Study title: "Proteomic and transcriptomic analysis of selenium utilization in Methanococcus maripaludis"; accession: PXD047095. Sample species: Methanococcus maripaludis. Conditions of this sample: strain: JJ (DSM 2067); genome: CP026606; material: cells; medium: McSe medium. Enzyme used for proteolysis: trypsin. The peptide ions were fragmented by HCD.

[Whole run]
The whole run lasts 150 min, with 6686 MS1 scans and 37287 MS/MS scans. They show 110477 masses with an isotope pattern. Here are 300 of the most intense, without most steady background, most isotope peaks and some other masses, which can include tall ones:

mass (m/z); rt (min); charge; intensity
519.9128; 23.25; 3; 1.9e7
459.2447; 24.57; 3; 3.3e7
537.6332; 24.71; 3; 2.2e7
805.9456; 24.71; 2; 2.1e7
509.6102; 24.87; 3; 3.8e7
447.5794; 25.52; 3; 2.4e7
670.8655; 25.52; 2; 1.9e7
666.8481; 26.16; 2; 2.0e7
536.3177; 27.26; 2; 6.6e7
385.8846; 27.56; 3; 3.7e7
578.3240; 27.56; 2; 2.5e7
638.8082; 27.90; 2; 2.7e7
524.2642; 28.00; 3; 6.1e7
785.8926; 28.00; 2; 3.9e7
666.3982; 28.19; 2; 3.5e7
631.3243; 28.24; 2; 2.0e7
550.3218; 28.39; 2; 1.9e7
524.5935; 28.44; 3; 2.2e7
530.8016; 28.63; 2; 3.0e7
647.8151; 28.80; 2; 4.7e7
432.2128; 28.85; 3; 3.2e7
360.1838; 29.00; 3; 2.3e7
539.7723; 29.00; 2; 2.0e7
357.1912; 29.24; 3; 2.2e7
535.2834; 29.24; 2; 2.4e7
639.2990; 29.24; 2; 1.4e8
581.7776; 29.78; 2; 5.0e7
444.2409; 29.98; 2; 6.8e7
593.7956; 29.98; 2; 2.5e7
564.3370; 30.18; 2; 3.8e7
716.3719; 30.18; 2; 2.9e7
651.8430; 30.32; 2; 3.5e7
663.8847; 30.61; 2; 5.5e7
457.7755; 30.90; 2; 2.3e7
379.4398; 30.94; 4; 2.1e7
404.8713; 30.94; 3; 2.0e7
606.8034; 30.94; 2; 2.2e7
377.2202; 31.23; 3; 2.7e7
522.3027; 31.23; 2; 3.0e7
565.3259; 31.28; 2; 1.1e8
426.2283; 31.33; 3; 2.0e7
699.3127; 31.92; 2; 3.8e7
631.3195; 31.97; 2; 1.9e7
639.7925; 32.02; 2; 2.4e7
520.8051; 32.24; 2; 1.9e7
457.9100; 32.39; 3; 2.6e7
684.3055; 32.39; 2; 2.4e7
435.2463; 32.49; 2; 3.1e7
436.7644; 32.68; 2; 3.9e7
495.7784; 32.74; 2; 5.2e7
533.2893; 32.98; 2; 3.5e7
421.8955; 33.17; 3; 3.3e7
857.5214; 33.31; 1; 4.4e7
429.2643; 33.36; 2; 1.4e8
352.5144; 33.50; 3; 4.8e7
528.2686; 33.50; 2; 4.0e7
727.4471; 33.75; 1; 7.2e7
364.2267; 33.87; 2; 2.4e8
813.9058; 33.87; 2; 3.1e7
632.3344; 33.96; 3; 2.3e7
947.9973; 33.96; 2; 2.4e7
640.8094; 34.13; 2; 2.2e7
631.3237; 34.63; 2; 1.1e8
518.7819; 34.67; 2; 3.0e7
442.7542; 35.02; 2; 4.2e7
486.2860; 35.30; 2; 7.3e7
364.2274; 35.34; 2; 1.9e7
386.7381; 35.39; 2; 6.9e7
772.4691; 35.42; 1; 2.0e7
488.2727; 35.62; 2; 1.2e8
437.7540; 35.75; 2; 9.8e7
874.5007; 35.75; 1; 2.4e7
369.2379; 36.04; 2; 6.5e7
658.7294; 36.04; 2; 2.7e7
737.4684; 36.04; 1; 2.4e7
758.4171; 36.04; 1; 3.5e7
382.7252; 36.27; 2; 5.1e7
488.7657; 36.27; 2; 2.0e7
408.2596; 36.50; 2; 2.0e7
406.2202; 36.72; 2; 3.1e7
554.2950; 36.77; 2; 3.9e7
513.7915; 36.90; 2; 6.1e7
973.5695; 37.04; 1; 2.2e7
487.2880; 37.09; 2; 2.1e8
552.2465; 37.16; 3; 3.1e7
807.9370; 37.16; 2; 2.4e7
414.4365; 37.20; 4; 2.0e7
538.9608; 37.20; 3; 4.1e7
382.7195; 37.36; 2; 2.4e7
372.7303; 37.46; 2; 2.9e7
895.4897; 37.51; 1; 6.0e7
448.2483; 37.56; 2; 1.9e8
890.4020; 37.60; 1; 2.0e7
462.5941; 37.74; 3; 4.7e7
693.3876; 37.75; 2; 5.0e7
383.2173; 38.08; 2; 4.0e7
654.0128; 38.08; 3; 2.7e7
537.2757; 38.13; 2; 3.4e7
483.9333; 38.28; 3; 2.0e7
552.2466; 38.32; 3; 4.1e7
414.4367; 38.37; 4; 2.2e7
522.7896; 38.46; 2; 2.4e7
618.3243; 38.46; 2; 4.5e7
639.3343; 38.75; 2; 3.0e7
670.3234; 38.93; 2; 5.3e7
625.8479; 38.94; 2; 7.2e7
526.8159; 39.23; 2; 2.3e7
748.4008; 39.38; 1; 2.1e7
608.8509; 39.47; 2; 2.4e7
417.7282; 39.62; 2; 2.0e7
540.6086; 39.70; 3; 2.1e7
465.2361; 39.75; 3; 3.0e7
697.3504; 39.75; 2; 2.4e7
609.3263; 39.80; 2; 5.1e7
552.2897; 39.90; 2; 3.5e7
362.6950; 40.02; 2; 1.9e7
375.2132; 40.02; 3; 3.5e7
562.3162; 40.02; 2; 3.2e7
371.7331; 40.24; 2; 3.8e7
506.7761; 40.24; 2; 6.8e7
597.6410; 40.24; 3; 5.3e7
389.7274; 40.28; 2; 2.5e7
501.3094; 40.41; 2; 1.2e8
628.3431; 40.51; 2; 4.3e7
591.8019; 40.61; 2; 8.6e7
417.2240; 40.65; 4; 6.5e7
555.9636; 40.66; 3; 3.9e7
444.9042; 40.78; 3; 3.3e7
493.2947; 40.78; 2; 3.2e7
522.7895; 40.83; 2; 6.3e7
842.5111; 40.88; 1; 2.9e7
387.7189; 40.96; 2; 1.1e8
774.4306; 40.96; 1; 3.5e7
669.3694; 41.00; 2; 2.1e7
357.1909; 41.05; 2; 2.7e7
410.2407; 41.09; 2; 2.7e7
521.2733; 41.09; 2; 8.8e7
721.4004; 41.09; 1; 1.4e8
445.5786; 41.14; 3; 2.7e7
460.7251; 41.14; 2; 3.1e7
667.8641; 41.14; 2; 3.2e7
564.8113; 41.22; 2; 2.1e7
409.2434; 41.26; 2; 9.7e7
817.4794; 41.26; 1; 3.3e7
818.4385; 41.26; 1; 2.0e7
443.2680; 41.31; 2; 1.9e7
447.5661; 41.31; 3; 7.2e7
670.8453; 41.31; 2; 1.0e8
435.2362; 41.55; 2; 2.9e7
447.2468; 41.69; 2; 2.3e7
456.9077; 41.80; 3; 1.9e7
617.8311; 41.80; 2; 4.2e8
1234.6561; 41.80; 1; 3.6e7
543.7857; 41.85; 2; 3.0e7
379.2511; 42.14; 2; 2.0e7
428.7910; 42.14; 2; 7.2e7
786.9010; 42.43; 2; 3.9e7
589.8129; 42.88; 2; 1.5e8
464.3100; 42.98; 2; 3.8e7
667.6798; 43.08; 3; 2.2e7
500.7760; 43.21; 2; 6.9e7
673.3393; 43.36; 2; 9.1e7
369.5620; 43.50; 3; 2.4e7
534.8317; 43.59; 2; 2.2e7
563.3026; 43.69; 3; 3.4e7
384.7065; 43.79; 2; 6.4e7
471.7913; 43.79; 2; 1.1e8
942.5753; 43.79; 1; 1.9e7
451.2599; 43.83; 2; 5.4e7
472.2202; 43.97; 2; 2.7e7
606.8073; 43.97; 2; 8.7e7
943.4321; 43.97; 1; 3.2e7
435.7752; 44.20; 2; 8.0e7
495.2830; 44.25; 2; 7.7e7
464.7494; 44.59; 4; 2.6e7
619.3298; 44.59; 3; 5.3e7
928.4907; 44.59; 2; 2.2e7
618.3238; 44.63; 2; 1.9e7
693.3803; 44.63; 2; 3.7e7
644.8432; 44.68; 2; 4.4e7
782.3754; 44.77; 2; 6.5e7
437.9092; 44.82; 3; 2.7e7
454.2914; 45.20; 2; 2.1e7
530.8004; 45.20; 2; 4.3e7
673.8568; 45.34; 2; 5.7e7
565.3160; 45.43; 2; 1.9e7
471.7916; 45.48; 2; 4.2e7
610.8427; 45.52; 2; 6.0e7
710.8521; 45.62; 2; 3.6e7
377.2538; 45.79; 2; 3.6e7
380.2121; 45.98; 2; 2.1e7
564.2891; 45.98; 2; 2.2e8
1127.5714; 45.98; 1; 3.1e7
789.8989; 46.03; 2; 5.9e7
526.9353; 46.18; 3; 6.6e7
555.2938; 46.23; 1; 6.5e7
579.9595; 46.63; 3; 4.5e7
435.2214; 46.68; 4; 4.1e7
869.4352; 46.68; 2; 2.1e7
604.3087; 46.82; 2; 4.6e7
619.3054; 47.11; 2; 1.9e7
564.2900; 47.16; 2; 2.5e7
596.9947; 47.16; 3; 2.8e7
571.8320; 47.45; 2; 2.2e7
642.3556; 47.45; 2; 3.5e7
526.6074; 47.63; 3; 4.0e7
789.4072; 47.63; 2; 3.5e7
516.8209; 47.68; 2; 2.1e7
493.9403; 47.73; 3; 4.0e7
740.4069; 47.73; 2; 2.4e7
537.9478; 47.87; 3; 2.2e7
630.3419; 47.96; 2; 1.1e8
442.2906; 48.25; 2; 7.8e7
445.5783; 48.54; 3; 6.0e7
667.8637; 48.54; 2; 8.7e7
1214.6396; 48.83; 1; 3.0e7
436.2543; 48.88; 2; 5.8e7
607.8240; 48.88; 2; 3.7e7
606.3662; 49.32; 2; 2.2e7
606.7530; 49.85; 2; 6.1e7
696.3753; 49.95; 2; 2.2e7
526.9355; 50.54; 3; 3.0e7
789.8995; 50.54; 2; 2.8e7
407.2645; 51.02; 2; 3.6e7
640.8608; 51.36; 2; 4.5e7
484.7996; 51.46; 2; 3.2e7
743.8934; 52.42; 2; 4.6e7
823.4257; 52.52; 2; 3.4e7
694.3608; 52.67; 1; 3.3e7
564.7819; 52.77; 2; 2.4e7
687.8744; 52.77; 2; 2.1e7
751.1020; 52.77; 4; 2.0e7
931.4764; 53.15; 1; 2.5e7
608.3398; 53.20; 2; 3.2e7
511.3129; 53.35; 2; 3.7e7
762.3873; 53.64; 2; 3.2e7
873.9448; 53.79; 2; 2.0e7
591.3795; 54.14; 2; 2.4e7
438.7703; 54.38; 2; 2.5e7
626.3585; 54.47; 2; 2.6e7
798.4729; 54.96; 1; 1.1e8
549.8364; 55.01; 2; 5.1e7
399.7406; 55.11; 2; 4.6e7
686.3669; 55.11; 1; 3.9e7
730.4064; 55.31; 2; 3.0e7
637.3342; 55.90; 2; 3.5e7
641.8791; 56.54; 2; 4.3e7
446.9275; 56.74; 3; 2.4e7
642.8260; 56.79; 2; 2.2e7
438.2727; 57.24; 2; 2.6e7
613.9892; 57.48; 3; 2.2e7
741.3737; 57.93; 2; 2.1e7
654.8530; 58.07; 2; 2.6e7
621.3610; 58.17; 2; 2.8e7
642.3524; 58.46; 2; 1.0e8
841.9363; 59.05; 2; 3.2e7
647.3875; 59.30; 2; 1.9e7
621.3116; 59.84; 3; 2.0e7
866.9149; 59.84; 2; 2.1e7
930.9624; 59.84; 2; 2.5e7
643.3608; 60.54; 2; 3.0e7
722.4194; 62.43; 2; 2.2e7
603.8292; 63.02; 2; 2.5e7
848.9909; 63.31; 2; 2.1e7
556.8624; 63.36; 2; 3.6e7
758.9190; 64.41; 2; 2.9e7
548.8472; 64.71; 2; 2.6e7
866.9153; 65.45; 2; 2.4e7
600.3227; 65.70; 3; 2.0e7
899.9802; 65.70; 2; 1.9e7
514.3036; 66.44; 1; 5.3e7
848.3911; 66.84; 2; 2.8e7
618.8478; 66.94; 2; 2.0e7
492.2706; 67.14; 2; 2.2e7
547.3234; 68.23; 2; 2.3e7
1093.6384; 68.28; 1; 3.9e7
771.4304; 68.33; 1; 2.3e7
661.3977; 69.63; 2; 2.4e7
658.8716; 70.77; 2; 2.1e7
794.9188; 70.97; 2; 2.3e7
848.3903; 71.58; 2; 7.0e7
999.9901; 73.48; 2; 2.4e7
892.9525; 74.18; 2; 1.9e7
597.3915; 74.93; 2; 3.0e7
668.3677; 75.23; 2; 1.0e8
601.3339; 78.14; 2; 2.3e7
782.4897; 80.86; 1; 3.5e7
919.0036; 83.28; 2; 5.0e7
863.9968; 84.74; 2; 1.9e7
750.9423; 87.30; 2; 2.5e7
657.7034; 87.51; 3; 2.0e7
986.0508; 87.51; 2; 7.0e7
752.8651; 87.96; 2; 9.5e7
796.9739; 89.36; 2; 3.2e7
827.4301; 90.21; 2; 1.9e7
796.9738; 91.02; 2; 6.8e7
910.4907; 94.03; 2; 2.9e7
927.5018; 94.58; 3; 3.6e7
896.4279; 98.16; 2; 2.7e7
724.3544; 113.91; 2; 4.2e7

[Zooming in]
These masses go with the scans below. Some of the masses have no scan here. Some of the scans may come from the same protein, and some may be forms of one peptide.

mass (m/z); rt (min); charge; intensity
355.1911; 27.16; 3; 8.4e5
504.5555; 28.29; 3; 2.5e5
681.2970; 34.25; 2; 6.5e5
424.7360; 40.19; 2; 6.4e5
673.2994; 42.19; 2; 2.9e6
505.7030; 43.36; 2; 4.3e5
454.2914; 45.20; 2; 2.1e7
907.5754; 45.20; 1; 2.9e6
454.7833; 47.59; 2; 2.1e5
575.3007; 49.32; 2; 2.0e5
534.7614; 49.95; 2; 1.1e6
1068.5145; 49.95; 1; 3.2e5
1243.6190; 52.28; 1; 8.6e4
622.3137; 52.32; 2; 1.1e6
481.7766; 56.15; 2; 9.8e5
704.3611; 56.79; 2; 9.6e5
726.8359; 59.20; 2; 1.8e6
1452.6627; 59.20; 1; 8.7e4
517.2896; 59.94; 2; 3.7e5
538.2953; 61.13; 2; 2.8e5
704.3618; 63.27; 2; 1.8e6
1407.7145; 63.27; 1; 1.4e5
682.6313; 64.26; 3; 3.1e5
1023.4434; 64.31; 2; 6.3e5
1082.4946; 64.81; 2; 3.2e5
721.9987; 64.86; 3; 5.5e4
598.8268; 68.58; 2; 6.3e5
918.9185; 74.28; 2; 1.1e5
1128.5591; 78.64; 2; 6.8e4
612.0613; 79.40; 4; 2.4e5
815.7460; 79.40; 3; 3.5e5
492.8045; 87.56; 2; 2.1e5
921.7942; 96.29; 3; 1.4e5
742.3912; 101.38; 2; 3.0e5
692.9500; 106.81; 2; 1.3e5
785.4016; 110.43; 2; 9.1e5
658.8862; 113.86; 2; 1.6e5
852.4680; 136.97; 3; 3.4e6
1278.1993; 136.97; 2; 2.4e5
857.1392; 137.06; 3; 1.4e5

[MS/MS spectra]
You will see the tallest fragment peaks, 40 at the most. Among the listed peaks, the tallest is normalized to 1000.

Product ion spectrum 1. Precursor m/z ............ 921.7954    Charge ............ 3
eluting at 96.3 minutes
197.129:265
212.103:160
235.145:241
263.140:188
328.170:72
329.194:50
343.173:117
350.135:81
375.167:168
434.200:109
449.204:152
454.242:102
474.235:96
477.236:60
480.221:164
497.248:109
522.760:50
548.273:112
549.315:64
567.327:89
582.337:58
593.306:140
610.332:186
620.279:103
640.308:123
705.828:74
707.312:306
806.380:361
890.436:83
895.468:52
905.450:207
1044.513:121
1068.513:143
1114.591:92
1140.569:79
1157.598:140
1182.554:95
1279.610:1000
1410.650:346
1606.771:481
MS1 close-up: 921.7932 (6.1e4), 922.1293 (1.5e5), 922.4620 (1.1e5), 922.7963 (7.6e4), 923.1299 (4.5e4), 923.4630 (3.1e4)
Proposed sequence: no peptide assigned

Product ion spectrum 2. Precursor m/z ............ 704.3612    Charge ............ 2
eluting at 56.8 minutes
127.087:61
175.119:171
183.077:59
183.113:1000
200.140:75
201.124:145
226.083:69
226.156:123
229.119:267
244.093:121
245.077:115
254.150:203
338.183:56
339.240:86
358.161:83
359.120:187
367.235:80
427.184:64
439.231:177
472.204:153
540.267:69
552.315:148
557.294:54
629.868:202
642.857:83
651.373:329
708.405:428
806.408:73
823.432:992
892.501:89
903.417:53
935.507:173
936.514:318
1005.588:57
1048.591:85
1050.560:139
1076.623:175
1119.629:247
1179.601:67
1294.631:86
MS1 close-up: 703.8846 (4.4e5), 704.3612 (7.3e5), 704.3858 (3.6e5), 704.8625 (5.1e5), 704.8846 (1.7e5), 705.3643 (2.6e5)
Proposed sequence: IDENIDGVITYR
Estimated confidence: 0.99
Close rivals: n/a
Ions assigned:
* 175.12 = y1
* 338.18 = y2
* 439.23 = y3
* 552.32 = y4
* 708.41 = y6
* 823.43 = y7
* 936.51 = y8
* 1050.56 = y9
* 1179.60 = y10
* 1294.63 = y11
* 229.12 = b2
* 358.16 = b3
* 472.20 = b4
* 806.41 = y7-NH3
* 201.12 = a2
* 226.08 = internal-EN-H2O
* 244.09 = internal-EN
* 245.08 = internal-DE
* 359.12 = internal-DEN

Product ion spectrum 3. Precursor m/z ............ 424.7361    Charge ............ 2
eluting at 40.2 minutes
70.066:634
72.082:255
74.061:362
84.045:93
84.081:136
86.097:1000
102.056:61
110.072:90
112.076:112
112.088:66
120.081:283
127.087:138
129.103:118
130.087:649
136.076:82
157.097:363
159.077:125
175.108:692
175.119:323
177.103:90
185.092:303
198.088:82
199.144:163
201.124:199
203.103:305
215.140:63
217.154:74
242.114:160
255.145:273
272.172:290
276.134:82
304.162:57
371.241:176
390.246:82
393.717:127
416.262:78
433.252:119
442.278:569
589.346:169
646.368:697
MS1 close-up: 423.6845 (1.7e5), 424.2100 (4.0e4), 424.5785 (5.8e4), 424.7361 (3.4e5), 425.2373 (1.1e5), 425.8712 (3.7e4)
Proposed sequence: TTGFAVPR
Estimated confidence: 0.99
Close rivals: n/a
Ions assigned:
* 175.12 = y1
* 272.17 = y2
* 371.24 = y3
* 442.28 = y4
* 589.35 = y5
* 646.37 = y6
* 203.10 = b2
* 255.15 = y2-NH3
* 185.09 = b2-H2O
* 242.11 = b3-H2O
* 74.06 = a1
* 175.11 = a2
* 159.08 = internal-TG
* 276.13 = internal-GFA
* 70.07 = imm P
* 72.08 = imm V
* 112.09 = imm R-NH3
* 120.08 = imm F

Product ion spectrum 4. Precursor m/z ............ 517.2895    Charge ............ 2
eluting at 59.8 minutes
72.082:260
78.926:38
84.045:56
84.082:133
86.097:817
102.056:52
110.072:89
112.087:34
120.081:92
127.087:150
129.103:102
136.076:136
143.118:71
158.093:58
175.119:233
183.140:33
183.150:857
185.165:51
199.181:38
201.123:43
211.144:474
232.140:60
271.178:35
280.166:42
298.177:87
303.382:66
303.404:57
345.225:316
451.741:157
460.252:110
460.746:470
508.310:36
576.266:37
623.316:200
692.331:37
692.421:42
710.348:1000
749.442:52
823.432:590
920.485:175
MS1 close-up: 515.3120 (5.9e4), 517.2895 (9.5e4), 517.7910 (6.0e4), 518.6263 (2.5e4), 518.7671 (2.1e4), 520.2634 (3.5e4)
Proposed sequence: LPLSYDLGR
Estimated confidence: 0.99
Close rivals: n/a
Ions assigned:
* 175.12 = y1
* 232.14 = y2
* 345.23 = y3
* 460.25 = y4
* 623.32 = y5
* 710.35 = y6
* 823.43 = y7
* 920.49 = y8
* 460.75 = y8++
* 211.14 = b2
* 158.09 = y1-NH3
* 692.33 = y6-H2O
* 451.74 = y8-H2O++
* 183.15 = a2
* 201.12 = internal-LS
* 280.17 = internal-PLS-H2O
* 298.18 = internal-PLS
* 576.27 = internal-PLSYD
* 86.10 = imm L/I
* 112.09 = imm R-NH3
* 136.08 = imm Y

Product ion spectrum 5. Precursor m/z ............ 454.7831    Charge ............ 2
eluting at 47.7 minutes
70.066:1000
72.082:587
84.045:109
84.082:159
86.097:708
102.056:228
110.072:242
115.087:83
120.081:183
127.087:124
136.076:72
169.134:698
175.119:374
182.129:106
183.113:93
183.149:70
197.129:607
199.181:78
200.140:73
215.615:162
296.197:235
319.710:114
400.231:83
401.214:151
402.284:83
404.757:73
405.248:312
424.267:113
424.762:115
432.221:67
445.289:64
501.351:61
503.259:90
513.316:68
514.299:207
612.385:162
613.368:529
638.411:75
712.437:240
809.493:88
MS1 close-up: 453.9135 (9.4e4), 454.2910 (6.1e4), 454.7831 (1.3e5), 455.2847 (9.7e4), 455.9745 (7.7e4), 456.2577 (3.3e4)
Proposed sequence: VPVVLPQ[Deamidated]R
Estimated confidence: 0.98
Close rivals: n/a
Ions assigned:
* 175.12 = y1
* 401.21 = y3
* 514.30 = y4
* 613.37 = y5
* 712.44 = y6
* 809.49 = y7
* 405.25 = y7++
* 197.13 = b2
* 296.20 = b3
* 169.13 = a2
* 70.07 = imm P
* 72.08 = imm V
* 86.10 = imm L/I

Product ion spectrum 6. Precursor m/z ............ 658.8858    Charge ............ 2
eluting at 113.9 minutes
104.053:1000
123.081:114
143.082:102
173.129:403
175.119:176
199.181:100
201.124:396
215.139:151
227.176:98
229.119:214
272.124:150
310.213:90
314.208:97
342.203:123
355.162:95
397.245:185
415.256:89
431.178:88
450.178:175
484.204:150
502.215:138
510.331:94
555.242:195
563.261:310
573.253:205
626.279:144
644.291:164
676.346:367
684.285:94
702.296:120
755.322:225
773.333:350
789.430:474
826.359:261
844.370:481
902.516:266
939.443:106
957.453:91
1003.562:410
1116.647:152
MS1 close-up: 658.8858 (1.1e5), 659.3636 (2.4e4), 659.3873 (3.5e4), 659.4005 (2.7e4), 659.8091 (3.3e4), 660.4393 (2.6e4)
Proposed sequence: SLLTLLLLC[Carbamidomethyl]DR
Estimated confidence: 0.99
Close rivals: n/a
Ions assigned:
* 175.12 = y1
* 450.18 = y3
* 563.26 = y4
* 676.35 = y5
* 789.43 = y6
* 902.52 = y7
* 1003.56 = y8
* 1116.65 = y9
* 201.12 = b2
* 314.21 = b3
* 415.26 = b4
* 397.25 = b4-H2O
* 510.33 = b5-H2O
* 173.13 = a2
* 199.18 = internal-LL-CO
* 215.14 = internal-LT
* 227.18 = internal-LL

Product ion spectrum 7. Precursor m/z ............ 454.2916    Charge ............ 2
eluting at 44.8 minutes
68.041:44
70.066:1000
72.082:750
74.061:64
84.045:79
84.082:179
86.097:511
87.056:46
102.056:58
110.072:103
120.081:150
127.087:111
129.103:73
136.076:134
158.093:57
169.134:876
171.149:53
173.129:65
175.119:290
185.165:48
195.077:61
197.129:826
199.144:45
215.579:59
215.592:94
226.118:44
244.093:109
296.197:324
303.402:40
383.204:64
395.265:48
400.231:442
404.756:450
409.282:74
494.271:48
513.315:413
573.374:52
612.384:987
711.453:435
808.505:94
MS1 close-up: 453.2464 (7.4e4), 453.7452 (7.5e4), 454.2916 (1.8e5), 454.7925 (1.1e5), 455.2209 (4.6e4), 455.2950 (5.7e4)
Relative to scan 5, this peptide measures about 0.98 Da lighter. The peaks in common include that scan's b2, b3 and y1. Shifted by that mass: that scan's y3 to 400.23, y4 to 513.32, y5 to 612.38, y6 to 711.45, y7 to 808.51.
Proposed sequence: VPVVLPQR
Estimated confidence: 0.99
Close rivals: n/a
Ions assigned:
* 175.12 = y1
* 400.23 = y3
* 513.32 = y4
* 612.38 = y5
* 711.45 = y6
* 808.51 = y7
* 404.76 = y7++
* 197.13 = b2
* 296.20 = b3
* 395.27 = b4
* 158.09 = y1-NH3
* 383.20 = y3-NH3
* 169.13 = a2
* 171.15 = internal-VV-CO
* 199.14 = internal-VV
* 226.12 = internal-PQ
* 409.28 = internal-PVVL
* 70.07 = imm P
* 72.08 = imm V
* 84.05 = imm Q-NH3
* 86.10 = imm L/I

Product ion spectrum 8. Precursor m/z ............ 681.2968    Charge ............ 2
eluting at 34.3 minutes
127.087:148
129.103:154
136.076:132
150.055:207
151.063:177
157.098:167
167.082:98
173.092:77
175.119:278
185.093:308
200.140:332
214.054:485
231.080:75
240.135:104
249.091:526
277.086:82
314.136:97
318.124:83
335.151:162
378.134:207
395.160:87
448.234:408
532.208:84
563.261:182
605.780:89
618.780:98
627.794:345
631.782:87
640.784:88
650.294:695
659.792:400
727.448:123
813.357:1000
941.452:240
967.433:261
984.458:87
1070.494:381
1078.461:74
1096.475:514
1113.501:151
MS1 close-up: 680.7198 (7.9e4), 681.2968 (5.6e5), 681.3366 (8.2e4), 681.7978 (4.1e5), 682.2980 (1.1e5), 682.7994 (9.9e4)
Proposed sequence: TM[Oxidation]EK[Carbamyl]YSDIC[Carbamidomethyl]R
Estimated confidence: 0.90
Close rivals: n/a
Ions assigned:
* 175.12 = y1
* 335.15 = y2
* 448.23 = y3
* 563.26 = y4
* 650.29 = y5
* 813.36 = y6
* 984.46 = y7
* 1113.50 = y8
* 249.09 = b2
* 378.13 = b3
* 318.12 = y2-NH3
* 967.43 = y7-NH3
* 1096.48 = y8-NH3
* 185.09 = b2-CH4SO
* 231.08 = b2-H2O
* 314.14 = b3-CH4SO
* 532.21 = b4-NH3
* 277.09 = internal-M[Oxidation]E
* 136.08 = imm Y

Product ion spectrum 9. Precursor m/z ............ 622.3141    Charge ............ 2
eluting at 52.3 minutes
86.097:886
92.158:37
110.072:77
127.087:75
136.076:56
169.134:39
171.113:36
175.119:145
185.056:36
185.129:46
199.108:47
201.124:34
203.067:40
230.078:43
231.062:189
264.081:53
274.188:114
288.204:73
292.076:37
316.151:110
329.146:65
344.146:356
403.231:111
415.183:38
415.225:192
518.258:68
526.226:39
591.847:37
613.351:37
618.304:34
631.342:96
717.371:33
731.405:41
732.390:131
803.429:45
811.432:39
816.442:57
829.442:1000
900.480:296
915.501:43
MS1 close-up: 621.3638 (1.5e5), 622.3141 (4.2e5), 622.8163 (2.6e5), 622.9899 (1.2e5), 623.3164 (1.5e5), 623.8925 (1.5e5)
Proposed sequence: DDIAPTIDEVR
Estimated confidence: 0.99
Close rivals: n/a
Ions assigned:
* 175.12 = y1
* 274.19 = y2
* 403.23 = y3
* 518.26 = y4
* 631.34 = y5
* 732.39 = y6
* 829.44 = y7
* 415.23 = y7++
* 900.48 = y8
* 231.06 = b2
* 344.15 = b3
* 415.18 = b4
* 811.43 = y7-H2O
* 203.07 = a2
* 316.15 = a3
* 171.11 = internal-PT-CO
* 185.13 = internal-IA
* 199.11 = internal-PT
* 86.10 = imm L/I

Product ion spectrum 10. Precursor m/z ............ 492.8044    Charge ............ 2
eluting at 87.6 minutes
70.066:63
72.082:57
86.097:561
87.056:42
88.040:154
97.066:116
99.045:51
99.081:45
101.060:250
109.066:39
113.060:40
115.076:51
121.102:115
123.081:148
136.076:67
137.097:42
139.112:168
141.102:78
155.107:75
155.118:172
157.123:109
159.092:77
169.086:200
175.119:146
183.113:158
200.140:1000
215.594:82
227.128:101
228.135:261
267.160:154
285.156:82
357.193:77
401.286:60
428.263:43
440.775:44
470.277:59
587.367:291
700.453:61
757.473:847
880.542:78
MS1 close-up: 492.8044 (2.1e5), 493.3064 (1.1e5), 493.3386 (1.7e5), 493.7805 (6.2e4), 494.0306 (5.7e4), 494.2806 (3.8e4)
Proposed sequence: NIGIWILR
Estimated confidence: 0.99
Close rivals: n/a
Ions assigned:
* 175.12 = y1
* 401.29 = y3
* 587.37 = y4
* 700.45 = y5
* 757.47 = y6
* 228.14 = b2
* 285.16 = b3
* 87.06 = a1
* 200.14 = a2
* 357.19 = internal-GIW
* 470.28 = internal-IGIW
* 86.10 = imm L/I
* 159.09 = imm W

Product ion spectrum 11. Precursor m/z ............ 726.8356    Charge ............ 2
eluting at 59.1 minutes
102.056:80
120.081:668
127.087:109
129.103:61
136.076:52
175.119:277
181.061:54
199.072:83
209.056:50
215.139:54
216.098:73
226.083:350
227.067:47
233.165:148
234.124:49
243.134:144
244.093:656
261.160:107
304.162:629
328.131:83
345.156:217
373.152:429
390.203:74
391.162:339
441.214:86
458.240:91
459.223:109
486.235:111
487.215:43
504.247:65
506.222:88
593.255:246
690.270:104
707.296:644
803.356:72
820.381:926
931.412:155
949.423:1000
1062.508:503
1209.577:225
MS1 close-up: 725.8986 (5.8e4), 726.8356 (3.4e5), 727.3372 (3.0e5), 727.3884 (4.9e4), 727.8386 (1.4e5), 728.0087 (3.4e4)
Proposed sequence: ENFLELNSSDER
Estimated confidence: 0.99
Close rivals: n/a
Ions assigned:
* 175.12 = y1
* 304.16 = y2
* 506.22 = y4
* 593.26 = y5
* 707.30 = y6
* 820.38 = y7
* 949.42 = y8
* 1062.51 = y9
* 1209.58 = y10
* 244.09 = b2
* 391.16 = b3
* 504.25 = b4
* 690.27 = y6-NH3
* 803.36 = y7-NH3
* 931.41 = y8-H2O
* 226.08 = b2-H2O
* 227.07 = b2-NH3
* 373.15 = b3-H2O
* 486.24 = b4-H2O
* 487.22 = b4-NH3
* 102.06 = a1
* 216.10 = a2
* 215.14 = internal-LE-CO
* 233.17 = internal-FL-CO
* 243.13 = internal-LE
* 261.16 = internal-FL
* 390.20 = internal-FLE
* 120.08 = imm F

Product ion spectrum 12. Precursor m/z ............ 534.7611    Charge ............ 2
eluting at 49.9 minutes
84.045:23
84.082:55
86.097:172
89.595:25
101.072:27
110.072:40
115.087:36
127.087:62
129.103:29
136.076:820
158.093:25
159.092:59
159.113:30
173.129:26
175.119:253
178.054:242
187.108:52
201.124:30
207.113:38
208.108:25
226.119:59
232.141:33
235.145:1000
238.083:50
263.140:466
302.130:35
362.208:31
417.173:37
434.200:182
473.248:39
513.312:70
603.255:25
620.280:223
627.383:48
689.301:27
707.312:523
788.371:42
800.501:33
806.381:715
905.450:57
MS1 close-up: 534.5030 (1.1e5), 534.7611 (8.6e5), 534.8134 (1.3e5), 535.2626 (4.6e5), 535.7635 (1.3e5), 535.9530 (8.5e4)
Proposed sequence: YVVSWGSDR
Estimated confidence: 0.99
Close rivals: n/a
Ions assigned:
* 175.12 = y1
* 434.20 = y4
* 620.28 = y5
* 707.31 = y6
* 806.38 = y7
* 905.45 = y8
* 263.14 = b2
* 362.21 = b3
* 158.09 = y1-NH3
* 417.17 = y4-NH3
* 603.26 = y5-NH3
* 302.13 = y5-NH3++
* 689.30 = y6-H2O
* 788.37 = y7-H2O
* 235.15 = a2
* 159.11 = internal-VS-CO
* 187.11 = internal-VS
* 136.08 = imm Y
* 159.09 = imm W

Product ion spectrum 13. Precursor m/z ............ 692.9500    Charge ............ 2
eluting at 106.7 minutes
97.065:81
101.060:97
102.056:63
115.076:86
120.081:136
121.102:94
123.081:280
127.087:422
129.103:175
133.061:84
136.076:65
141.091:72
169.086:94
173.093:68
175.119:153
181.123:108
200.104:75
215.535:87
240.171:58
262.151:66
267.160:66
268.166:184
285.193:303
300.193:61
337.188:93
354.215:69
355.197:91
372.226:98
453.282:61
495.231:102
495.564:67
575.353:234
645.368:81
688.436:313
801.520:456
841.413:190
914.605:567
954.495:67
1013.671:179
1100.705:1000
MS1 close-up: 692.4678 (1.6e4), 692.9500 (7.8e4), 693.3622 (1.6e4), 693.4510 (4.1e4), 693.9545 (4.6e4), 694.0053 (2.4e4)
Proposed sequence: LK[Carbamyl]SVILLSLISR
Estimated confidence: 0.85
Close rivals: [Carbamyl]-LKSVILLSLISR - 0.05
The fragments leave the site open.
Ions assigned for the leading candidate:
* 175.12 = y1
* 262.15 = y2
* 575.35 = y5
* 688.44 = y6
* 801.52 = y7
* 914.61 = y8
* 1013.67 = y9
* 1100.71 = y10
* 285.19 = b2
* 372.23 = b3
* 268.17 = b2-NH3
* 354.22 = b3-H2O
* 355.20 = b3-NH3
* 453.28 = b4-H2O
* 300.19 = internal-SVI

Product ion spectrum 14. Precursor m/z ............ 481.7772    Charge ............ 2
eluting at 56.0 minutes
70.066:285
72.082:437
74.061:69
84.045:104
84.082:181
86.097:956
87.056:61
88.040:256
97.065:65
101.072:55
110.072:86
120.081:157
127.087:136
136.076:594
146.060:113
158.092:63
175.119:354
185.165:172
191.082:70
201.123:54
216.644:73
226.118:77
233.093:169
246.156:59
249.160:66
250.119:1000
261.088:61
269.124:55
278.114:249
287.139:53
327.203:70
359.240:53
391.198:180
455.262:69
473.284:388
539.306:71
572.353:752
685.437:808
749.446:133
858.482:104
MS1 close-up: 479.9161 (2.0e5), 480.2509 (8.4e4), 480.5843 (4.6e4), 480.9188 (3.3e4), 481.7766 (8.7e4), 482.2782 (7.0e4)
Proposed sequence: NYLVNLAR
Estimated confidence: 0.50
Close rivals: NYIVNLAR - 0.50
The sequence fits with Ile and with Leu.
Ions assigned for the leading candidate:
* 175.12 = y1
* 246.16 = y2
* 359.24 = y3
* 473.28 = y4
* 572.35 = y5
* 685.44 = y6
* 278.11 = b2
* 391.20 = b3
* 158.09 = y1-NH3
* 261.09 = b2-NH3
* 87.06 = a1
* 250.12 = a2
* 327.20 = internal-LVN
* 72.08 = imm V
* 86.10 = imm L/I
* 136.08 = imm Y

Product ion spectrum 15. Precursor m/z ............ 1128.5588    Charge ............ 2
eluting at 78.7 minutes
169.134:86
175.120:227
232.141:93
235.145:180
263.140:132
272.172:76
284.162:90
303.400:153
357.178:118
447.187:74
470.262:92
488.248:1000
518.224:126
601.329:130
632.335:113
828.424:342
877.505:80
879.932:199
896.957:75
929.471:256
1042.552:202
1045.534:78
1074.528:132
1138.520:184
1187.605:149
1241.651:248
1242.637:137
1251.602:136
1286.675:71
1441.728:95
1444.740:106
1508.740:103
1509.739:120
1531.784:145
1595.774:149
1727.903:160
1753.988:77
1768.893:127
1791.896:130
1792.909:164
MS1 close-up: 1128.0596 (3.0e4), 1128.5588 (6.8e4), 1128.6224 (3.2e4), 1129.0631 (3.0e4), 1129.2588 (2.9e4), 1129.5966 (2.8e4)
Proposed sequence: YVNSPVSGTVIFM[Oxidation]NEIPSER as its M+1 isotope
Estimated confidence: 0.90
Close rivals: n/a
Ions assigned:
* 175.12 = y1
* 488.25 = y4
* 601.33 = y5
* 1138.52 = y9
* 1251.60 = y10
* 1508.74 = y13
* 1595.77 = y14
* 1791.90 = y16
* 263.14 = b2
* 1074.53 = y9-CH4SO
* 1187.61 = y10-CH4SO
* 1286.68 = y11-CH4SO
* 1444.74 = y13-CH4SO
* 1531.78 = y14-CH4SO
* 1727.90 = y16-CH4SO
* 447.19 = b4-NH3
* 235.15 = a2
* 284.16 = internal-SPV
* 357.18 = internal-NEI
* 1509.74 = y13 M+1
* 1792.91 = y16 M+1

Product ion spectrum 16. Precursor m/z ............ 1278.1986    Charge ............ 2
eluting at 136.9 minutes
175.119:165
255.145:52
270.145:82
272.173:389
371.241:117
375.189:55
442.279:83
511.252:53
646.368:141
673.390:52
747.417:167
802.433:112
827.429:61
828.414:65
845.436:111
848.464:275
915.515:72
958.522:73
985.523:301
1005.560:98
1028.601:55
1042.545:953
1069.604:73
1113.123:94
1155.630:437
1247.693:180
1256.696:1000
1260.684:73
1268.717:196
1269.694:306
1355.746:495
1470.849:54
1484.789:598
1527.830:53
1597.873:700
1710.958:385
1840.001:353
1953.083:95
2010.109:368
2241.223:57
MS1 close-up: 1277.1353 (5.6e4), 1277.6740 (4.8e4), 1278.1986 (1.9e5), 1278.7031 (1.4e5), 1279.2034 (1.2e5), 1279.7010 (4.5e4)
Compared with scan 3, this peptide measures about 1706.92 Da heavier. The peaks in common include scan 3's y1, y2, y3, y4 and y6.
Proposed sequence: TSVSK[Carbamyl]GLEIIESLIGHTTGFAVPR
Estimated confidence: 0.90
Close rivals: n/a
Ions assigned:
* 175.12 = y1
* 272.17 = y2
* 371.24 = y3
* 442.28 = y4
* 646.37 = y6
* 747.42 = y7
* 848.46 = y8
* 985.52 = y9
* 1042.55 = y10
* 1155.63 = y11
* 1268.72 = y12
* 1355.75 = y13
* 1484.79 = y14
* 1597.87 = y15
* 1710.96 = y16
* 1840.00 = y17
* 1953.08 = y18
* 2010.11 = y19
* 1005.56 = y19++
* 375.19 = b4
* 845.44 = b8
* 958.52 = b9
* 255.15 = y2-NH3
* 270.15 = b3-H2O
* 827.43 = b8-H2O
* 828.41 = b8-NH3
* 1269.69 = prec-NH3++

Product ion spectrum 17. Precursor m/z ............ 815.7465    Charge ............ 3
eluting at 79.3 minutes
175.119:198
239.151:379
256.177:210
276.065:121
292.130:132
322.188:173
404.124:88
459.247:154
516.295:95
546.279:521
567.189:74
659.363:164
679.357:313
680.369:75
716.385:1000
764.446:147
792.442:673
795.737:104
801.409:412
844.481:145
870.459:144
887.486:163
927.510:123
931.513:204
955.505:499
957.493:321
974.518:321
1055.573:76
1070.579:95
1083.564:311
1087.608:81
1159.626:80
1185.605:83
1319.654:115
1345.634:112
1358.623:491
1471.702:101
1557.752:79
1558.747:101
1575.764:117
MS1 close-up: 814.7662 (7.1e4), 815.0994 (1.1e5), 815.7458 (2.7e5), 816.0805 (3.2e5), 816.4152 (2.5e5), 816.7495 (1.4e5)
Proposed sequence: VRPYYLYQC[Carbamidomethyl]DLSK[Carbamyl]GISHFR
Estimated confidence: 0.90
Close rivals: n/a
Ions assigned:
* 175.12 = y1
* 322.19 = y2
* 459.25 = y3
* 546.28 = y4
* 659.36 = y5
* 716.39 = y6
* 887.49 = y7
* 974.52 = y8
* 1087.61 = y9
* 256.18 = b2
* 516.30 = b4
* 679.36 = b5
* 792.44 = b6
* 955.51 = b7
* 1083.56 = b8
* 1358.62 = b10
* 1471.70 = b11
* 1558.75 = b12
* 870.46 = y7-NH3
* 957.49 = y8-NH3
* 1070.58 = y9-NH3
* 1185.61 = y10-NH3
* 1345.63 = y11-NH3
* 239.15 = b2-NH3
* 764.45 = a6
* 927.51 = a7
* 1055.57 = a8
* 276.07 = internal-C[Carbamidomethyl]D
* 292.13 = internal-YQ
* 404.12 = internal-QC[Carbamidomethyl]D
* 567.19 = internal-YQC[Carbamidomethyl]D

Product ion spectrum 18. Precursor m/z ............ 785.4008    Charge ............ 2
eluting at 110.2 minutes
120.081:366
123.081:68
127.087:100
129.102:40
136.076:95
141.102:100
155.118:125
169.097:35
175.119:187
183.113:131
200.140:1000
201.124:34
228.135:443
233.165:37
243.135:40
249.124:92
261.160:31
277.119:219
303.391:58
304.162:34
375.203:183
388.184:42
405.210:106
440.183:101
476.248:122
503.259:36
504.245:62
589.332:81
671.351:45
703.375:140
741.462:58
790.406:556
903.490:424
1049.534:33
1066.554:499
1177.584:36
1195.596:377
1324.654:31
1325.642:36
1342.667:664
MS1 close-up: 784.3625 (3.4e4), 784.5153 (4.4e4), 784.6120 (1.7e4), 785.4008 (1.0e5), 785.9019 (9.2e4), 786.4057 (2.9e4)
Proposed sequence: NIFEYLSNLATER
Estimated confidence: 0.99
Close rivals: n/a
Ions assigned:
* 175.12 = y1
* 304.16 = y2
* 405.21 = y3
* 476.25 = y4
* 589.33 = y5
* 703.38 = y6
* 790.41 = y7
* 903.49 = y8
* 1066.55 = y9
* 1195.60 = y10
* 1342.67 = y11
* 228.14 = b2
* 375.20 = b3
* 504.25 = b4
* 388.18 = y3-NH3
* 1049.53 = y9-NH3
* 1177.58 = y10-H2O
* 1324.65 = y11-H2O
* 1325.64 = y11-NH3
* 200.14 = a2
* 183.11 = internal-LS-H2O
* 201.12 = internal-LS
* 233.17 = internal-IF-CO
* 249.12 = internal-FE-CO
* 261.16 = internal-IF
* 277.12 = internal-FE
* 440.18 = internal-FEY
* 120.08 = imm F
* 136.08 = imm Y

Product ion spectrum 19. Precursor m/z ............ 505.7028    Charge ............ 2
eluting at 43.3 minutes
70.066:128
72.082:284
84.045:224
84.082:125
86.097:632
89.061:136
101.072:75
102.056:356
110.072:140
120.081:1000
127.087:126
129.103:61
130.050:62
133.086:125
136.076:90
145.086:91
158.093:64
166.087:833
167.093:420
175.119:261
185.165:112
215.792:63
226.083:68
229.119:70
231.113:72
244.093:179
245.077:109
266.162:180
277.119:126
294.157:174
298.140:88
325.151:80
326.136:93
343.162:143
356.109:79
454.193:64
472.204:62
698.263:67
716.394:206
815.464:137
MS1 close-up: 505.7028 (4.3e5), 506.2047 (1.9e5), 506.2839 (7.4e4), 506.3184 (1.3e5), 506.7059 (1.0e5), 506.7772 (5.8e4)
Proposed sequence: QDVEEDEF
Estimated confidence: 0.75
Close rivals: anything else - 0.25
Ions assigned:
* 166.09 = y1
* 244.09 = b2
* 343.16 = b3
* 472.20 = b4
* 277.12 = y2-H2O
* 226.08 = b2-H2O
* 325.15 = b3-H2O
* 326.14 = b3-NH3
* 454.19 = b4-H2O
* 698.26 = b6-H2O
* 101.07 = a1
* 229.12 = internal-VE
* 245.08 = internal-ED
* 72.08 = imm V
* 84.05 = imm E-H2O
* 102.06 = imm E
* 120.08 = imm F

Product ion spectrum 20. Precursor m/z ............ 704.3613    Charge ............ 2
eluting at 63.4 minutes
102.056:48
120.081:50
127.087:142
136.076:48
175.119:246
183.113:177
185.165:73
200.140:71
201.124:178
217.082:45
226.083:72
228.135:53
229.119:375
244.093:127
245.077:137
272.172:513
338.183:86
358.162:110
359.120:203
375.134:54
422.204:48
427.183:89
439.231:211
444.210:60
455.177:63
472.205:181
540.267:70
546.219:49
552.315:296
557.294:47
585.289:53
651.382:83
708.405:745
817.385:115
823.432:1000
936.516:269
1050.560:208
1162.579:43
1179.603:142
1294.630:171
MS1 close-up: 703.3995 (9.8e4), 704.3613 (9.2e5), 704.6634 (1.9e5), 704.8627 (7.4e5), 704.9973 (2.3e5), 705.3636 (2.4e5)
Same precursor as scan 2, but 7 min later. Shared peaks include that scan's y3, y4, y6, y7, y8, y9, y10 and y11.
Proposed sequence: IDENIDGVITYR
Estimated confidence: 0.99
Close rivals: n/a
Ions assigned:
* 175.12 = y1
* 338.18 = y2
* 439.23 = y3
* 552.32 = y4
* 651.38 = y5
* 708.41 = y6
* 823.43 = y7
* 936.52 = y8
* 1050.56 = y9
* 1179.60 = y10
* 1294.63 = y11
* 229.12 = b2
* 358.16 = b3
* 472.21 = b4
* 585.29 = b5
* 422.20 = y3-NH3
* 1162.58 = y10-NH3
* 455.18 = b4-NH3
* 201.12 = a2
* 444.21 = a4
* 557.29 = a5
* 200.14 = internal-NI-CO
* 217.08 = internal-DE-CO
* 226.08 = internal-EN-H2O
* 228.14 = internal-NI
* 244.09 = internal-EN
* 245.08 = internal-DE
* 359.12 = internal-DEN
* 102.06 = imm E
* 136.08 = imm Y

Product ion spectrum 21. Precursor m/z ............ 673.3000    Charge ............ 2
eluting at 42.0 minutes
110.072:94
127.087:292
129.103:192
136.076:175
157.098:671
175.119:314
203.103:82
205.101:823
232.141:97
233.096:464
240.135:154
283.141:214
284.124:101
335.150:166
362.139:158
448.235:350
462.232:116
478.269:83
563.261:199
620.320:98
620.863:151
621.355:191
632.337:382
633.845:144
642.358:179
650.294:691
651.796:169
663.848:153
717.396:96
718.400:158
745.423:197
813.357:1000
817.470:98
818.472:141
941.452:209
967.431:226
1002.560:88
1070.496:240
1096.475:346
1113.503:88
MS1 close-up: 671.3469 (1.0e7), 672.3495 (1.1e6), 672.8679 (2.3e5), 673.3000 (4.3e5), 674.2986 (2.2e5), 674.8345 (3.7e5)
Relative to scan 8, this peptide measures about 15.99 Da lighter. The peaks in common include scan 8's y1, y2, y3, y4, y5, y6 and y8. Moved by the same mass: that scan's b2 to 233.10, b3 to 362.14.
Proposed sequence: TMEK[Carbamyl]YSDIC[Carbamidomethyl]R
Estimated confidence: 0.90
Close rivals: n/a
Ions assigned:
* 175.12 = y1
* 335.15 = y2
* 448.24 = y3
* 563.26 = y4
* 650.29 = y5
* 813.36 = y6
* 1113.50 = y8
* 233.10 = b2
* 362.14 = b3
* 967.43 = y7-NH3
* 1096.48 = y8-NH3
* 205.10 = a2
* 136.08 = imm Y

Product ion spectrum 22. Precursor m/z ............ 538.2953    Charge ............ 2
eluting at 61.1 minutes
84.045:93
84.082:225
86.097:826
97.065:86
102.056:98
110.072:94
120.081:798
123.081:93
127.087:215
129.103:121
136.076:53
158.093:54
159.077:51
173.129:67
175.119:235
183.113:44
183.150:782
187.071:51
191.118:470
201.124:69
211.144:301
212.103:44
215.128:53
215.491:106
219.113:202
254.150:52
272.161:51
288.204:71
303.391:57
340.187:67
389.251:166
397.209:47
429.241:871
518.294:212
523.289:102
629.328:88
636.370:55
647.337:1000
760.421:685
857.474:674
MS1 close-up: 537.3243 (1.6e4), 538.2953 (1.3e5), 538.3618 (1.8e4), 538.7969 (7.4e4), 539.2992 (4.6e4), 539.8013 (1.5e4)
Proposed sequence: FAPLEETLR
Estimated confidence: 0.99
Close rivals: n/a
Ions assigned:
* 175.12 = y1
* 288.20 = y2
* 389.25 = y3
* 518.29 = y4
* 647.34 = y5
* 760.42 = y6
* 857.47 = y7
* 429.24 = y7++
* 219.11 = b2
* 158.09 = y1-NH3
* 629.33 = y5-H2O
* 191.12 = a2
* 183.15 = internal-PL-CO
* 211.14 = internal-PL
* 340.19 = internal-PLE
* 84.05 = imm E-H2O
* 86.10 = imm L/I
* 102.06 = imm E
* 120.08 = imm F

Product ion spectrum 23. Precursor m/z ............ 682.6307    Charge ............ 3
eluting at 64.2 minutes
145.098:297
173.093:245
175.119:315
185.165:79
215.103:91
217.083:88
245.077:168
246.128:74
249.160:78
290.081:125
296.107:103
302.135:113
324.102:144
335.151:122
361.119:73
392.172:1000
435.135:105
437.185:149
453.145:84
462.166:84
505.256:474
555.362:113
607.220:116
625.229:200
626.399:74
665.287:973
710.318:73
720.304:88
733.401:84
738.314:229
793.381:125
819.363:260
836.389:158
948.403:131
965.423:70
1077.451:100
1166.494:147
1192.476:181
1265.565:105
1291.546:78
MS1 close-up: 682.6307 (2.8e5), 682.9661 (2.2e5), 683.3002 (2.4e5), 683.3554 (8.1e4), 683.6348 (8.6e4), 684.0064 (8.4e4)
Proposed sequence: TAEC[Carbamidomethyl]YIVDEEK[Carbamyl]C[Carbamidomethyl]IGC[Carbamidomethyl]R
Estimated confidence: 0.90
Close rivals: n/a
Ions assigned:
* 175.12 = y1
* 335.15 = y2
* 392.17 = y3
* 505.26 = y4
* 665.29 = y5
* 836.39 = y6
* 965.42 = y7
* 173.09 = b2
* 302.14 = b3
* 462.17 = b4
* 625.23 = b5
* 738.31 = b6
* 948.40 = y7-NH3
* 1077.45 = y8-NH3
* 1291.55 = y10-NH3
* 607.22 = b5-H2O
* 720.30 = b6-H2O
* 1192.48 = b10-H2O
* 145.10 = a2
* 710.32 = a6
* 215.10 = internal-VD
* 217.08 = internal-DE-CO
* 245.08 = internal-DE
* 290.08 = internal-EC[Carbamidomethyl]
* 296.11 = internal-C[Carbamidomethyl]Y-CO
* 324.10 = internal-C[Carbamidomethyl]Y
* 361.12 = internal-AEC[Carbamidomethyl]
* 435.14 = internal-EC[Carbamidomethyl]Y-H2O
* 437.19 = internal-C[Carbamidomethyl]YI
* 453.15 = internal-EC[Carbamidomethyl]Y

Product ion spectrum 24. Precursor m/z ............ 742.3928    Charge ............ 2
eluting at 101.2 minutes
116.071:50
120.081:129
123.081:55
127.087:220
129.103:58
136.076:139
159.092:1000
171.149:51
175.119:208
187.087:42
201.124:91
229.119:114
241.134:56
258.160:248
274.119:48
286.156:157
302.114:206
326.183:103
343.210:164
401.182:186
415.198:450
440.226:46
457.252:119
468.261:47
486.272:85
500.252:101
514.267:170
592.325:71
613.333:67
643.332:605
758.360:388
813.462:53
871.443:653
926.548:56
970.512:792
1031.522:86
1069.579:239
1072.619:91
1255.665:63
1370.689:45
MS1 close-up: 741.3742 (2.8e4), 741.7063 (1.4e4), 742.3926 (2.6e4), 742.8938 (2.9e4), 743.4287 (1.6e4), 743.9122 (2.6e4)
Proposed sequence: IDWVVLDWNPAR
Estimated confidence: 0.99
Close rivals: n/a
Ions assigned:
* 175.12 = y1
* 343.21 = y3
* 457.25 = y4
* 643.33 = y5
* 758.36 = y6
* 871.44 = y7
* 970.51 = y8
* 1069.58 = y9
* 1255.67 = y10
* 1370.69 = y11
* 229.12 = b2
* 415.20 = b3
* 514.27 = b4
* 613.33 = b5
* 326.18 = y3-NH3
* 440.23 = y4-NH3
* 201.12 = a2
* 486.27 = a4
* 258.16 = internal-WV-CO
* 274.12 = internal-DW-CO
* 286.16 = internal-WV
* 302.11 = internal-DW
* 401.18 = internal-DWV
* 500.25 = internal-DWVV
* 159.09 = imm W

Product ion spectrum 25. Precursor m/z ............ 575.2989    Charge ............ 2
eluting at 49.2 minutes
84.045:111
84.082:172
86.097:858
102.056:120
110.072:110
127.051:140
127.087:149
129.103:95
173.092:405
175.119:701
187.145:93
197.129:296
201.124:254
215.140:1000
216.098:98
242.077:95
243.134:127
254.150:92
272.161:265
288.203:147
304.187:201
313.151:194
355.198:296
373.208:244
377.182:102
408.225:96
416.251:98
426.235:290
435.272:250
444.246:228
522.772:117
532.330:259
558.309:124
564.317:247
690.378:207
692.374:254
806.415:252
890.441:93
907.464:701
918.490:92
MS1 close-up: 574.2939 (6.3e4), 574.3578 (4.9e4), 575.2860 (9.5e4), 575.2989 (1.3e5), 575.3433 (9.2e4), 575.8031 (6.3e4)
Proposed sequence: EITNQEFLR
Estimated confidence: 0.50
Close rivals: ELTNQEFLR - 0.50
The sequence fits with Ile and with Leu.
Ions assigned for the leading candidate:
* 175.12 = y1
* 288.20 = y2
* 435.27 = y3
* 564.32 = y4
* 692.37 = y5
* 806.42 = y6
* 907.46 = y7
* 243.13 = b2
* 890.44 = y7-NH3
* 102.06 = a1
* 215.14 = a2
* 216.10 = internal-TN
* 84.05 = imm E-H2O
* 86.10 = imm L/I

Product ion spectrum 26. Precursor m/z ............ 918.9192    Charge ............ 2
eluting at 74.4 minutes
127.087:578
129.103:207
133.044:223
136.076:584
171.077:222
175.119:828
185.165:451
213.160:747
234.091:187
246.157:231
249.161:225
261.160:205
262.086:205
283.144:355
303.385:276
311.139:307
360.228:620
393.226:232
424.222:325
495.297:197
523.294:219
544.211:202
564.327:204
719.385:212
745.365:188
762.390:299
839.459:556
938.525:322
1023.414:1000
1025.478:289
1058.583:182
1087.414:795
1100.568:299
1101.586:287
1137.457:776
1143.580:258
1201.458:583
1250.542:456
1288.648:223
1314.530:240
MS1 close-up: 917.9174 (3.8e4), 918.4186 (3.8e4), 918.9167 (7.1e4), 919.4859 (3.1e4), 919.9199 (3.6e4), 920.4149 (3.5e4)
Proposed sequence: VLFYINPNC[Carbamidomethyl]AM[Oxidation]YC[Carbamidomethyl]R
Estimated confidence: 0.90
Close rivals: n/a
Ions assigned:
* 175.12 = y1
* 1087.41 = y8
* 544.21 = y8++
* 1201.46 = y9
* 1314.53 = y10
* 213.16 = b2
* 360.23 = b3
* 523.29 = b4
* 1023.41 = y8-CH4SO
* 1137.46 = y9-CH4SO
* 1250.54 = y10-CH4SO
* 185.17 = a2
* 495.30 = a4
* 424.22 = internal-LFY
* 133.04 = imm C(cam)
* 136.08 = imm Y

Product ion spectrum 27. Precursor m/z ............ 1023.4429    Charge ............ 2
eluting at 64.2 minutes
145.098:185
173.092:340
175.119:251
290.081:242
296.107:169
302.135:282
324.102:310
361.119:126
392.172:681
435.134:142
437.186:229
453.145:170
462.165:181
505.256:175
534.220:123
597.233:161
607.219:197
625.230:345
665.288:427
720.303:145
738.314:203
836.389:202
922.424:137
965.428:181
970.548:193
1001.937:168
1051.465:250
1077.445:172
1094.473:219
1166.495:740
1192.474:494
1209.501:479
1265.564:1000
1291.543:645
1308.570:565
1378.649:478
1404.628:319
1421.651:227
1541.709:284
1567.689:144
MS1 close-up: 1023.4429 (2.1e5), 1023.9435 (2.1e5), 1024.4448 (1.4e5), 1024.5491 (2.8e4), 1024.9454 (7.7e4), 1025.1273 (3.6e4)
Same neutral mass as scan 23, at another charge and at about the same time. Recurring here: that scan's b5, b6, y1, y3, y4, y5, y6 and y7.
Proposed sequence: TAEC[Carbamidomethyl]YIVDEEK[Carbamyl]C[Carbamidomethyl]IGC[Carbamidomethyl]R
Estimated confidence: 0.90
Close rivals: n/a
Ions assigned:
* 175.12 = y1
* 392.17 = y3
* 505.26 = y4
* 665.29 = y5
* 836.39 = y6
* 965.43 = y7
* 1094.47 = y8
* 1209.50 = y9
* 1308.57 = y10
* 1421.65 = y11
* 173.09 = b2
* 302.14 = b3
* 462.17 = b4
* 625.23 = b5
* 738.31 = b6
* 1077.45 = y8-NH3
* 1291.54 = y10-NH3
* 1404.63 = y11-NH3
* 1567.69 = y12-NH3
* 607.22 = b5-H2O
* 720.30 = b6-H2O
* 1192.47 = b10-H2O
* 145.10 = a2
* 597.23 = a5
* 290.08 = internal-EC[Carbamidomethyl]
* 296.11 = internal-C[Carbamidomethyl]Y-CO
* 324.10 = internal-C[Carbamidomethyl]Y
* 361.12 = internal-AEC[Carbamidomethyl]
* 435.13 = internal-EC[Carbamidomethyl]Y-H2O
* 437.19 = internal-C[Carbamidomethyl]YI
* 453.15 = internal-EC[Carbamidomethyl]Y

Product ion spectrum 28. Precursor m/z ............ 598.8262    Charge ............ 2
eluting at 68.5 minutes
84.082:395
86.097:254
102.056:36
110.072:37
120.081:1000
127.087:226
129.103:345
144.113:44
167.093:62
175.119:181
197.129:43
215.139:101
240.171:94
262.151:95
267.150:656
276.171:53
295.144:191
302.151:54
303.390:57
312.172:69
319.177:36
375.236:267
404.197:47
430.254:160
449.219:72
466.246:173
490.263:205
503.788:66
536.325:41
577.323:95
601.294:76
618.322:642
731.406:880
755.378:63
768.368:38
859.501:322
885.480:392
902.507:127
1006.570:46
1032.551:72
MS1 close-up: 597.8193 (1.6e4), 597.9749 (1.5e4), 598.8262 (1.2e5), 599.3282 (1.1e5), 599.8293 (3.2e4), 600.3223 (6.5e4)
Proposed sequence: no reliable match

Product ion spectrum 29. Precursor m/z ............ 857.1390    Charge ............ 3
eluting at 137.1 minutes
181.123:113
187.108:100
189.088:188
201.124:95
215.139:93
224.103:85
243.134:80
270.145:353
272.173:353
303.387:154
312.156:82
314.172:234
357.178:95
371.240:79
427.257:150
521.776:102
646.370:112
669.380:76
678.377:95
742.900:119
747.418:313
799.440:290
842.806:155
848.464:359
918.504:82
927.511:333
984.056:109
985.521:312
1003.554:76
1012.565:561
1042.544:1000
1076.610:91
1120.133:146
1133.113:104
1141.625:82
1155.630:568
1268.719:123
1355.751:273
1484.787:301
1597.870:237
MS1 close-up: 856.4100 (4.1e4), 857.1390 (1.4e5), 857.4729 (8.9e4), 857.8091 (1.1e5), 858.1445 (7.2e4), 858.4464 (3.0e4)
Proposed sequence: TSVSKGLE[Carbamidomethyl]IIESLIGHTTGFAVPR
Estimated confidence: 0.35
Close rivals: TSVSK[Carbamidomethyl]GLEIIESLIGHTTGFAVPR - 0.35; anything else - 0.30
The fragments leave the site open.
Ions assigned for the leading candidate:
* 272.17 = y2
* 371.24 = y3
* 646.37 = y6
* 747.42 = y7
* 848.46 = y8
* 985.52 = y9
* 1042.54 = y10
* 521.78 = y10++
* 1155.63 = y11
* 1268.72 = y12
* 1355.75 = y13
* 678.38 = y13++
* 1484.79 = y14
* 742.90 = y14++
* 1597.87 = y15
* 799.44 = y15++
* 1141.63 = y21++
* 189.09 = b2
* 1133.11 = y21-NH3++
* 270.15 = b3-H2O
* 357.18 = b4-H2O
* 187.11 = internal-SV
* 201.12 = internal-SL
* 215.14 = internal-IE-CO
* 243.13 = internal-IE

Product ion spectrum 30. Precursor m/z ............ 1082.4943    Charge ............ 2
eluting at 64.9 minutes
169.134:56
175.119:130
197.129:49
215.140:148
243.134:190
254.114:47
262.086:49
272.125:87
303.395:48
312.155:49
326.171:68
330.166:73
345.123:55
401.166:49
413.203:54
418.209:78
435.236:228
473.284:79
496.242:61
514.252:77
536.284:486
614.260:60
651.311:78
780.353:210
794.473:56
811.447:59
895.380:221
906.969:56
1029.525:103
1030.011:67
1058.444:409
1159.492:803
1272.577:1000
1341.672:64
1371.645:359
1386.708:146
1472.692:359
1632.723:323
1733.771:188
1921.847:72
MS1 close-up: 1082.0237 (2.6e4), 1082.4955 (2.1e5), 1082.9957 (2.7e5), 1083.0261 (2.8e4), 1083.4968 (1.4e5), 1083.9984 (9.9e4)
Proposed sequence: LESTTC[Carbamidomethyl]TVLTYDEDTPYR
Estimated confidence: 0.99
Close rivals: n/a
Ions assigned:
* 175.12 = y1
* 435.24 = y3
* 536.28 = y4
* 651.31 = y5
* 780.35 = y6
* 895.38 = y7
* 1058.44 = y8
* 1159.49 = y9
* 1272.58 = y10
* 1371.65 = y11
* 1472.69 = y12
* 1632.72 = y13
* 1733.77 = y14
* 1921.85 = y16
* 243.13 = b2
* 330.17 = b3
* 418.21 = y3-NH3
* 312.16 = b3-H2O
* 413.20 = b4-H2O
* 514.25 = b5-H2O
* 215.14 = a2
* 262.09 = internal-TC[Carbamidomethyl]

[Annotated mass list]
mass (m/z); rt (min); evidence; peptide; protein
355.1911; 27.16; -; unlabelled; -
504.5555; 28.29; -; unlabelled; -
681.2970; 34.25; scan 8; TM[Oxidation]EK[Carbamyl]YSDIC[Carbamidomethyl]R; rfcS
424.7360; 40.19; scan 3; TTGFAVPR; ablA
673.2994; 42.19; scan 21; TMEK[Carbamyl]YSDIC[Carbamidomethyl]R; rfcS
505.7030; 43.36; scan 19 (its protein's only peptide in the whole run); QDVEEDEF (uncertain); MinD-like ATPase involved in chromosome partitioning or flagellar assembly (A0A2L1CC78), if the peptide is right (rests on one peptide)
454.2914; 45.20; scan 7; VPVVLPQR; ablA
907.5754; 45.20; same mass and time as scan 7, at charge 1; VPVVLPQR; ablA
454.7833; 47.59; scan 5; VPVVLPQ[Deamidated]R; ablA
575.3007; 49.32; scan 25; EITNQEFLR (I or L uncertain); ATP-dependent Lhr-like helicase (A0A2L1CDE1)
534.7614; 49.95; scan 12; YVVSWGSDR; ablA
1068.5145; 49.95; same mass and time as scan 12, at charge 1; YVVSWGSDR; ablA
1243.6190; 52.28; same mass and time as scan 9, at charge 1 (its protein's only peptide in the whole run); DDIAPTIDEVR; S-adenosyl-L-methionine-binding protein (A0A2L1C968) (rests on one peptide)
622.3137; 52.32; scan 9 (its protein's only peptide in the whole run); DDIAPTIDEVR; S-adenosyl-L-methionine-binding protein (A0A2L1C968) (rests on one peptide)
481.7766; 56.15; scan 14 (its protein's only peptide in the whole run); NYLVNLAR (I or L uncertain); cobQ (rests on one peptide)
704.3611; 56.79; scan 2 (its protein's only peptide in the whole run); IDENIDGVITYR; CBS domain-containing protein (A0A2L1C807) (rests on one peptide)
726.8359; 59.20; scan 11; ENFLELNSSDER; rfcS
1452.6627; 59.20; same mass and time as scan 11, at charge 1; ENFLELNSSDER; rfcS
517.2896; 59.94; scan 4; LPLSYDLGR; ATP-dependent Lhr-like helicase (A0A2L1CDE1)
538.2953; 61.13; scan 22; FAPLEETLR; ATP-dependent Lhr-like helicase (A0A2L1CDE1)
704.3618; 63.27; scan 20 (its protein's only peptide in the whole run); IDENIDGVITYR; CBS domain-containing protein (A0A2L1C807) (rests on one peptide)
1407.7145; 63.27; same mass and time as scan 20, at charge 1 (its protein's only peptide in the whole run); IDENIDGVITYR; CBS domain-containing protein (A0A2L1C807) (rests on one peptide)
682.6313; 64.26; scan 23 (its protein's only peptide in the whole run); TAEC[Carbamidomethyl]YIVDEEK[Carbamyl]C[Carbamidomethyl]IGC[Carbamidomethyl]R; Energy-converting hydrogenase A subunit P (A0A8T4CM38) (rests on one peptide)
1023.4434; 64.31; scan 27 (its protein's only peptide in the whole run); TAEC[Carbamidomethyl]YIVDEEK[Carbamyl]C[Carbamidomethyl]IGC[Carbamidomethyl]R; Energy-converting hydrogenase A subunit P (A0A8T4CM38) (rests on one peptide)
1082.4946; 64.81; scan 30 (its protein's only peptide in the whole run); LESTTC[Carbamidomethyl]TVLTYDEDTPYR; Recombination protein F (A0A2L1CA95) (rests on one peptide)
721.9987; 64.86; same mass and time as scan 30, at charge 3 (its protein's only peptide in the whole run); LESTTC[Carbamidomethyl]TVLTYDEDTPYR; Recombination protein F (A0A2L1CA95) (rests on one peptide)
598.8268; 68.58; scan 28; unlabelled; -
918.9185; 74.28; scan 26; VLFYINPNC[Carbamidomethyl]AM[Oxidation]YC[Carbamidomethyl]R; ablA
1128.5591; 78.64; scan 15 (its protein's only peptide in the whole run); YVNSPVSGTVIFM[Oxidation]NEIPSER as its M+1 isotope; Uncharacterized protein (A0A7J9PCK1) (rests on one peptide)
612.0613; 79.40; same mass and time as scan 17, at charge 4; VRPYYLYQC[Carbamidomethyl]DLSK[Carbamyl]GISHFR; ablA
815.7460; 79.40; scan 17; VRPYYLYQC[Carbamidomethyl]DLSK[Carbamyl]GISHFR; ablA
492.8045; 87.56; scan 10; NIGIWILR; Uncharacterized protein (A0A2L1CB38)
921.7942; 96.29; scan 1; unlabelled; -
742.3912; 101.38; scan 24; IDWVVLDWNPAR; Acetyltransferase (GNAT) family protein (A0A2L1CDB8)
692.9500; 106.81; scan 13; LK[Carbamyl]SVILLSLISR (site uncertain); Uncharacterized protein (A0A2L1CB38)
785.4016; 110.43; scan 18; NIFEYLSNLATER; Acetyltransferase (GNAT) family protein (A0A2L1CDB8)
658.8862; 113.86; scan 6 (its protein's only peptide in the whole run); SLLTLLLLC[Carbamidomethyl]DR; Oligosaccharide amylase (A0A8T4H6I6) (rests on one peptide)
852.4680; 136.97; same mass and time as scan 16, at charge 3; TSVSK[Carbamyl]GLEIIESLIGHTTGFAVPR; ablA
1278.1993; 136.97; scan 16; TSVSK[Carbamyl]GLEIIESLIGHTTGFAVPR; ablA
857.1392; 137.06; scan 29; TSVSKGLE[Carbamidomethyl]IIESLIGHTTGFAVPR (only a guess); ablA, if the peptide is right

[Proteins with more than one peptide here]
- Scans 3, 5, 7, 12, 16, 17 and 26: 6 peptides of L-lysine 2,3-aminomutase (ablA, Q6LYX4). These scans cover residues 128-141, 214-221, 295-337 and 355-363 of its 433 residues. Scan 29 may belong here too.
- Scans 4, 22 and 25: 3 peptides of ATP-dependent Lhr-like helicase (HNP94_000587, A0A2L1CDE1). These scans cover residues 203-211, 586-594 and 786-794 of its 874 residues.
- Scans 8, 11 and 21: 2 peptides of Replication factor C small subunit (rfcS, Q6M044). These scans cover residues 67-78 and 123-132 of its 315 residues.
- Scans 10 and 13: 2 peptides of Uncharacterized protein (HNP96_000942, A0A2L1CB38). These scans cover residues 132-143 and 467-474 of its 1027 residues.
- Scans 18 and 24: 2 peptides of Acetyltransferase (GNAT) family protein (MMJJ_15640, A0A2L1CDB8). These scans cover residues 141-153 and 158-169 of its 205 residues.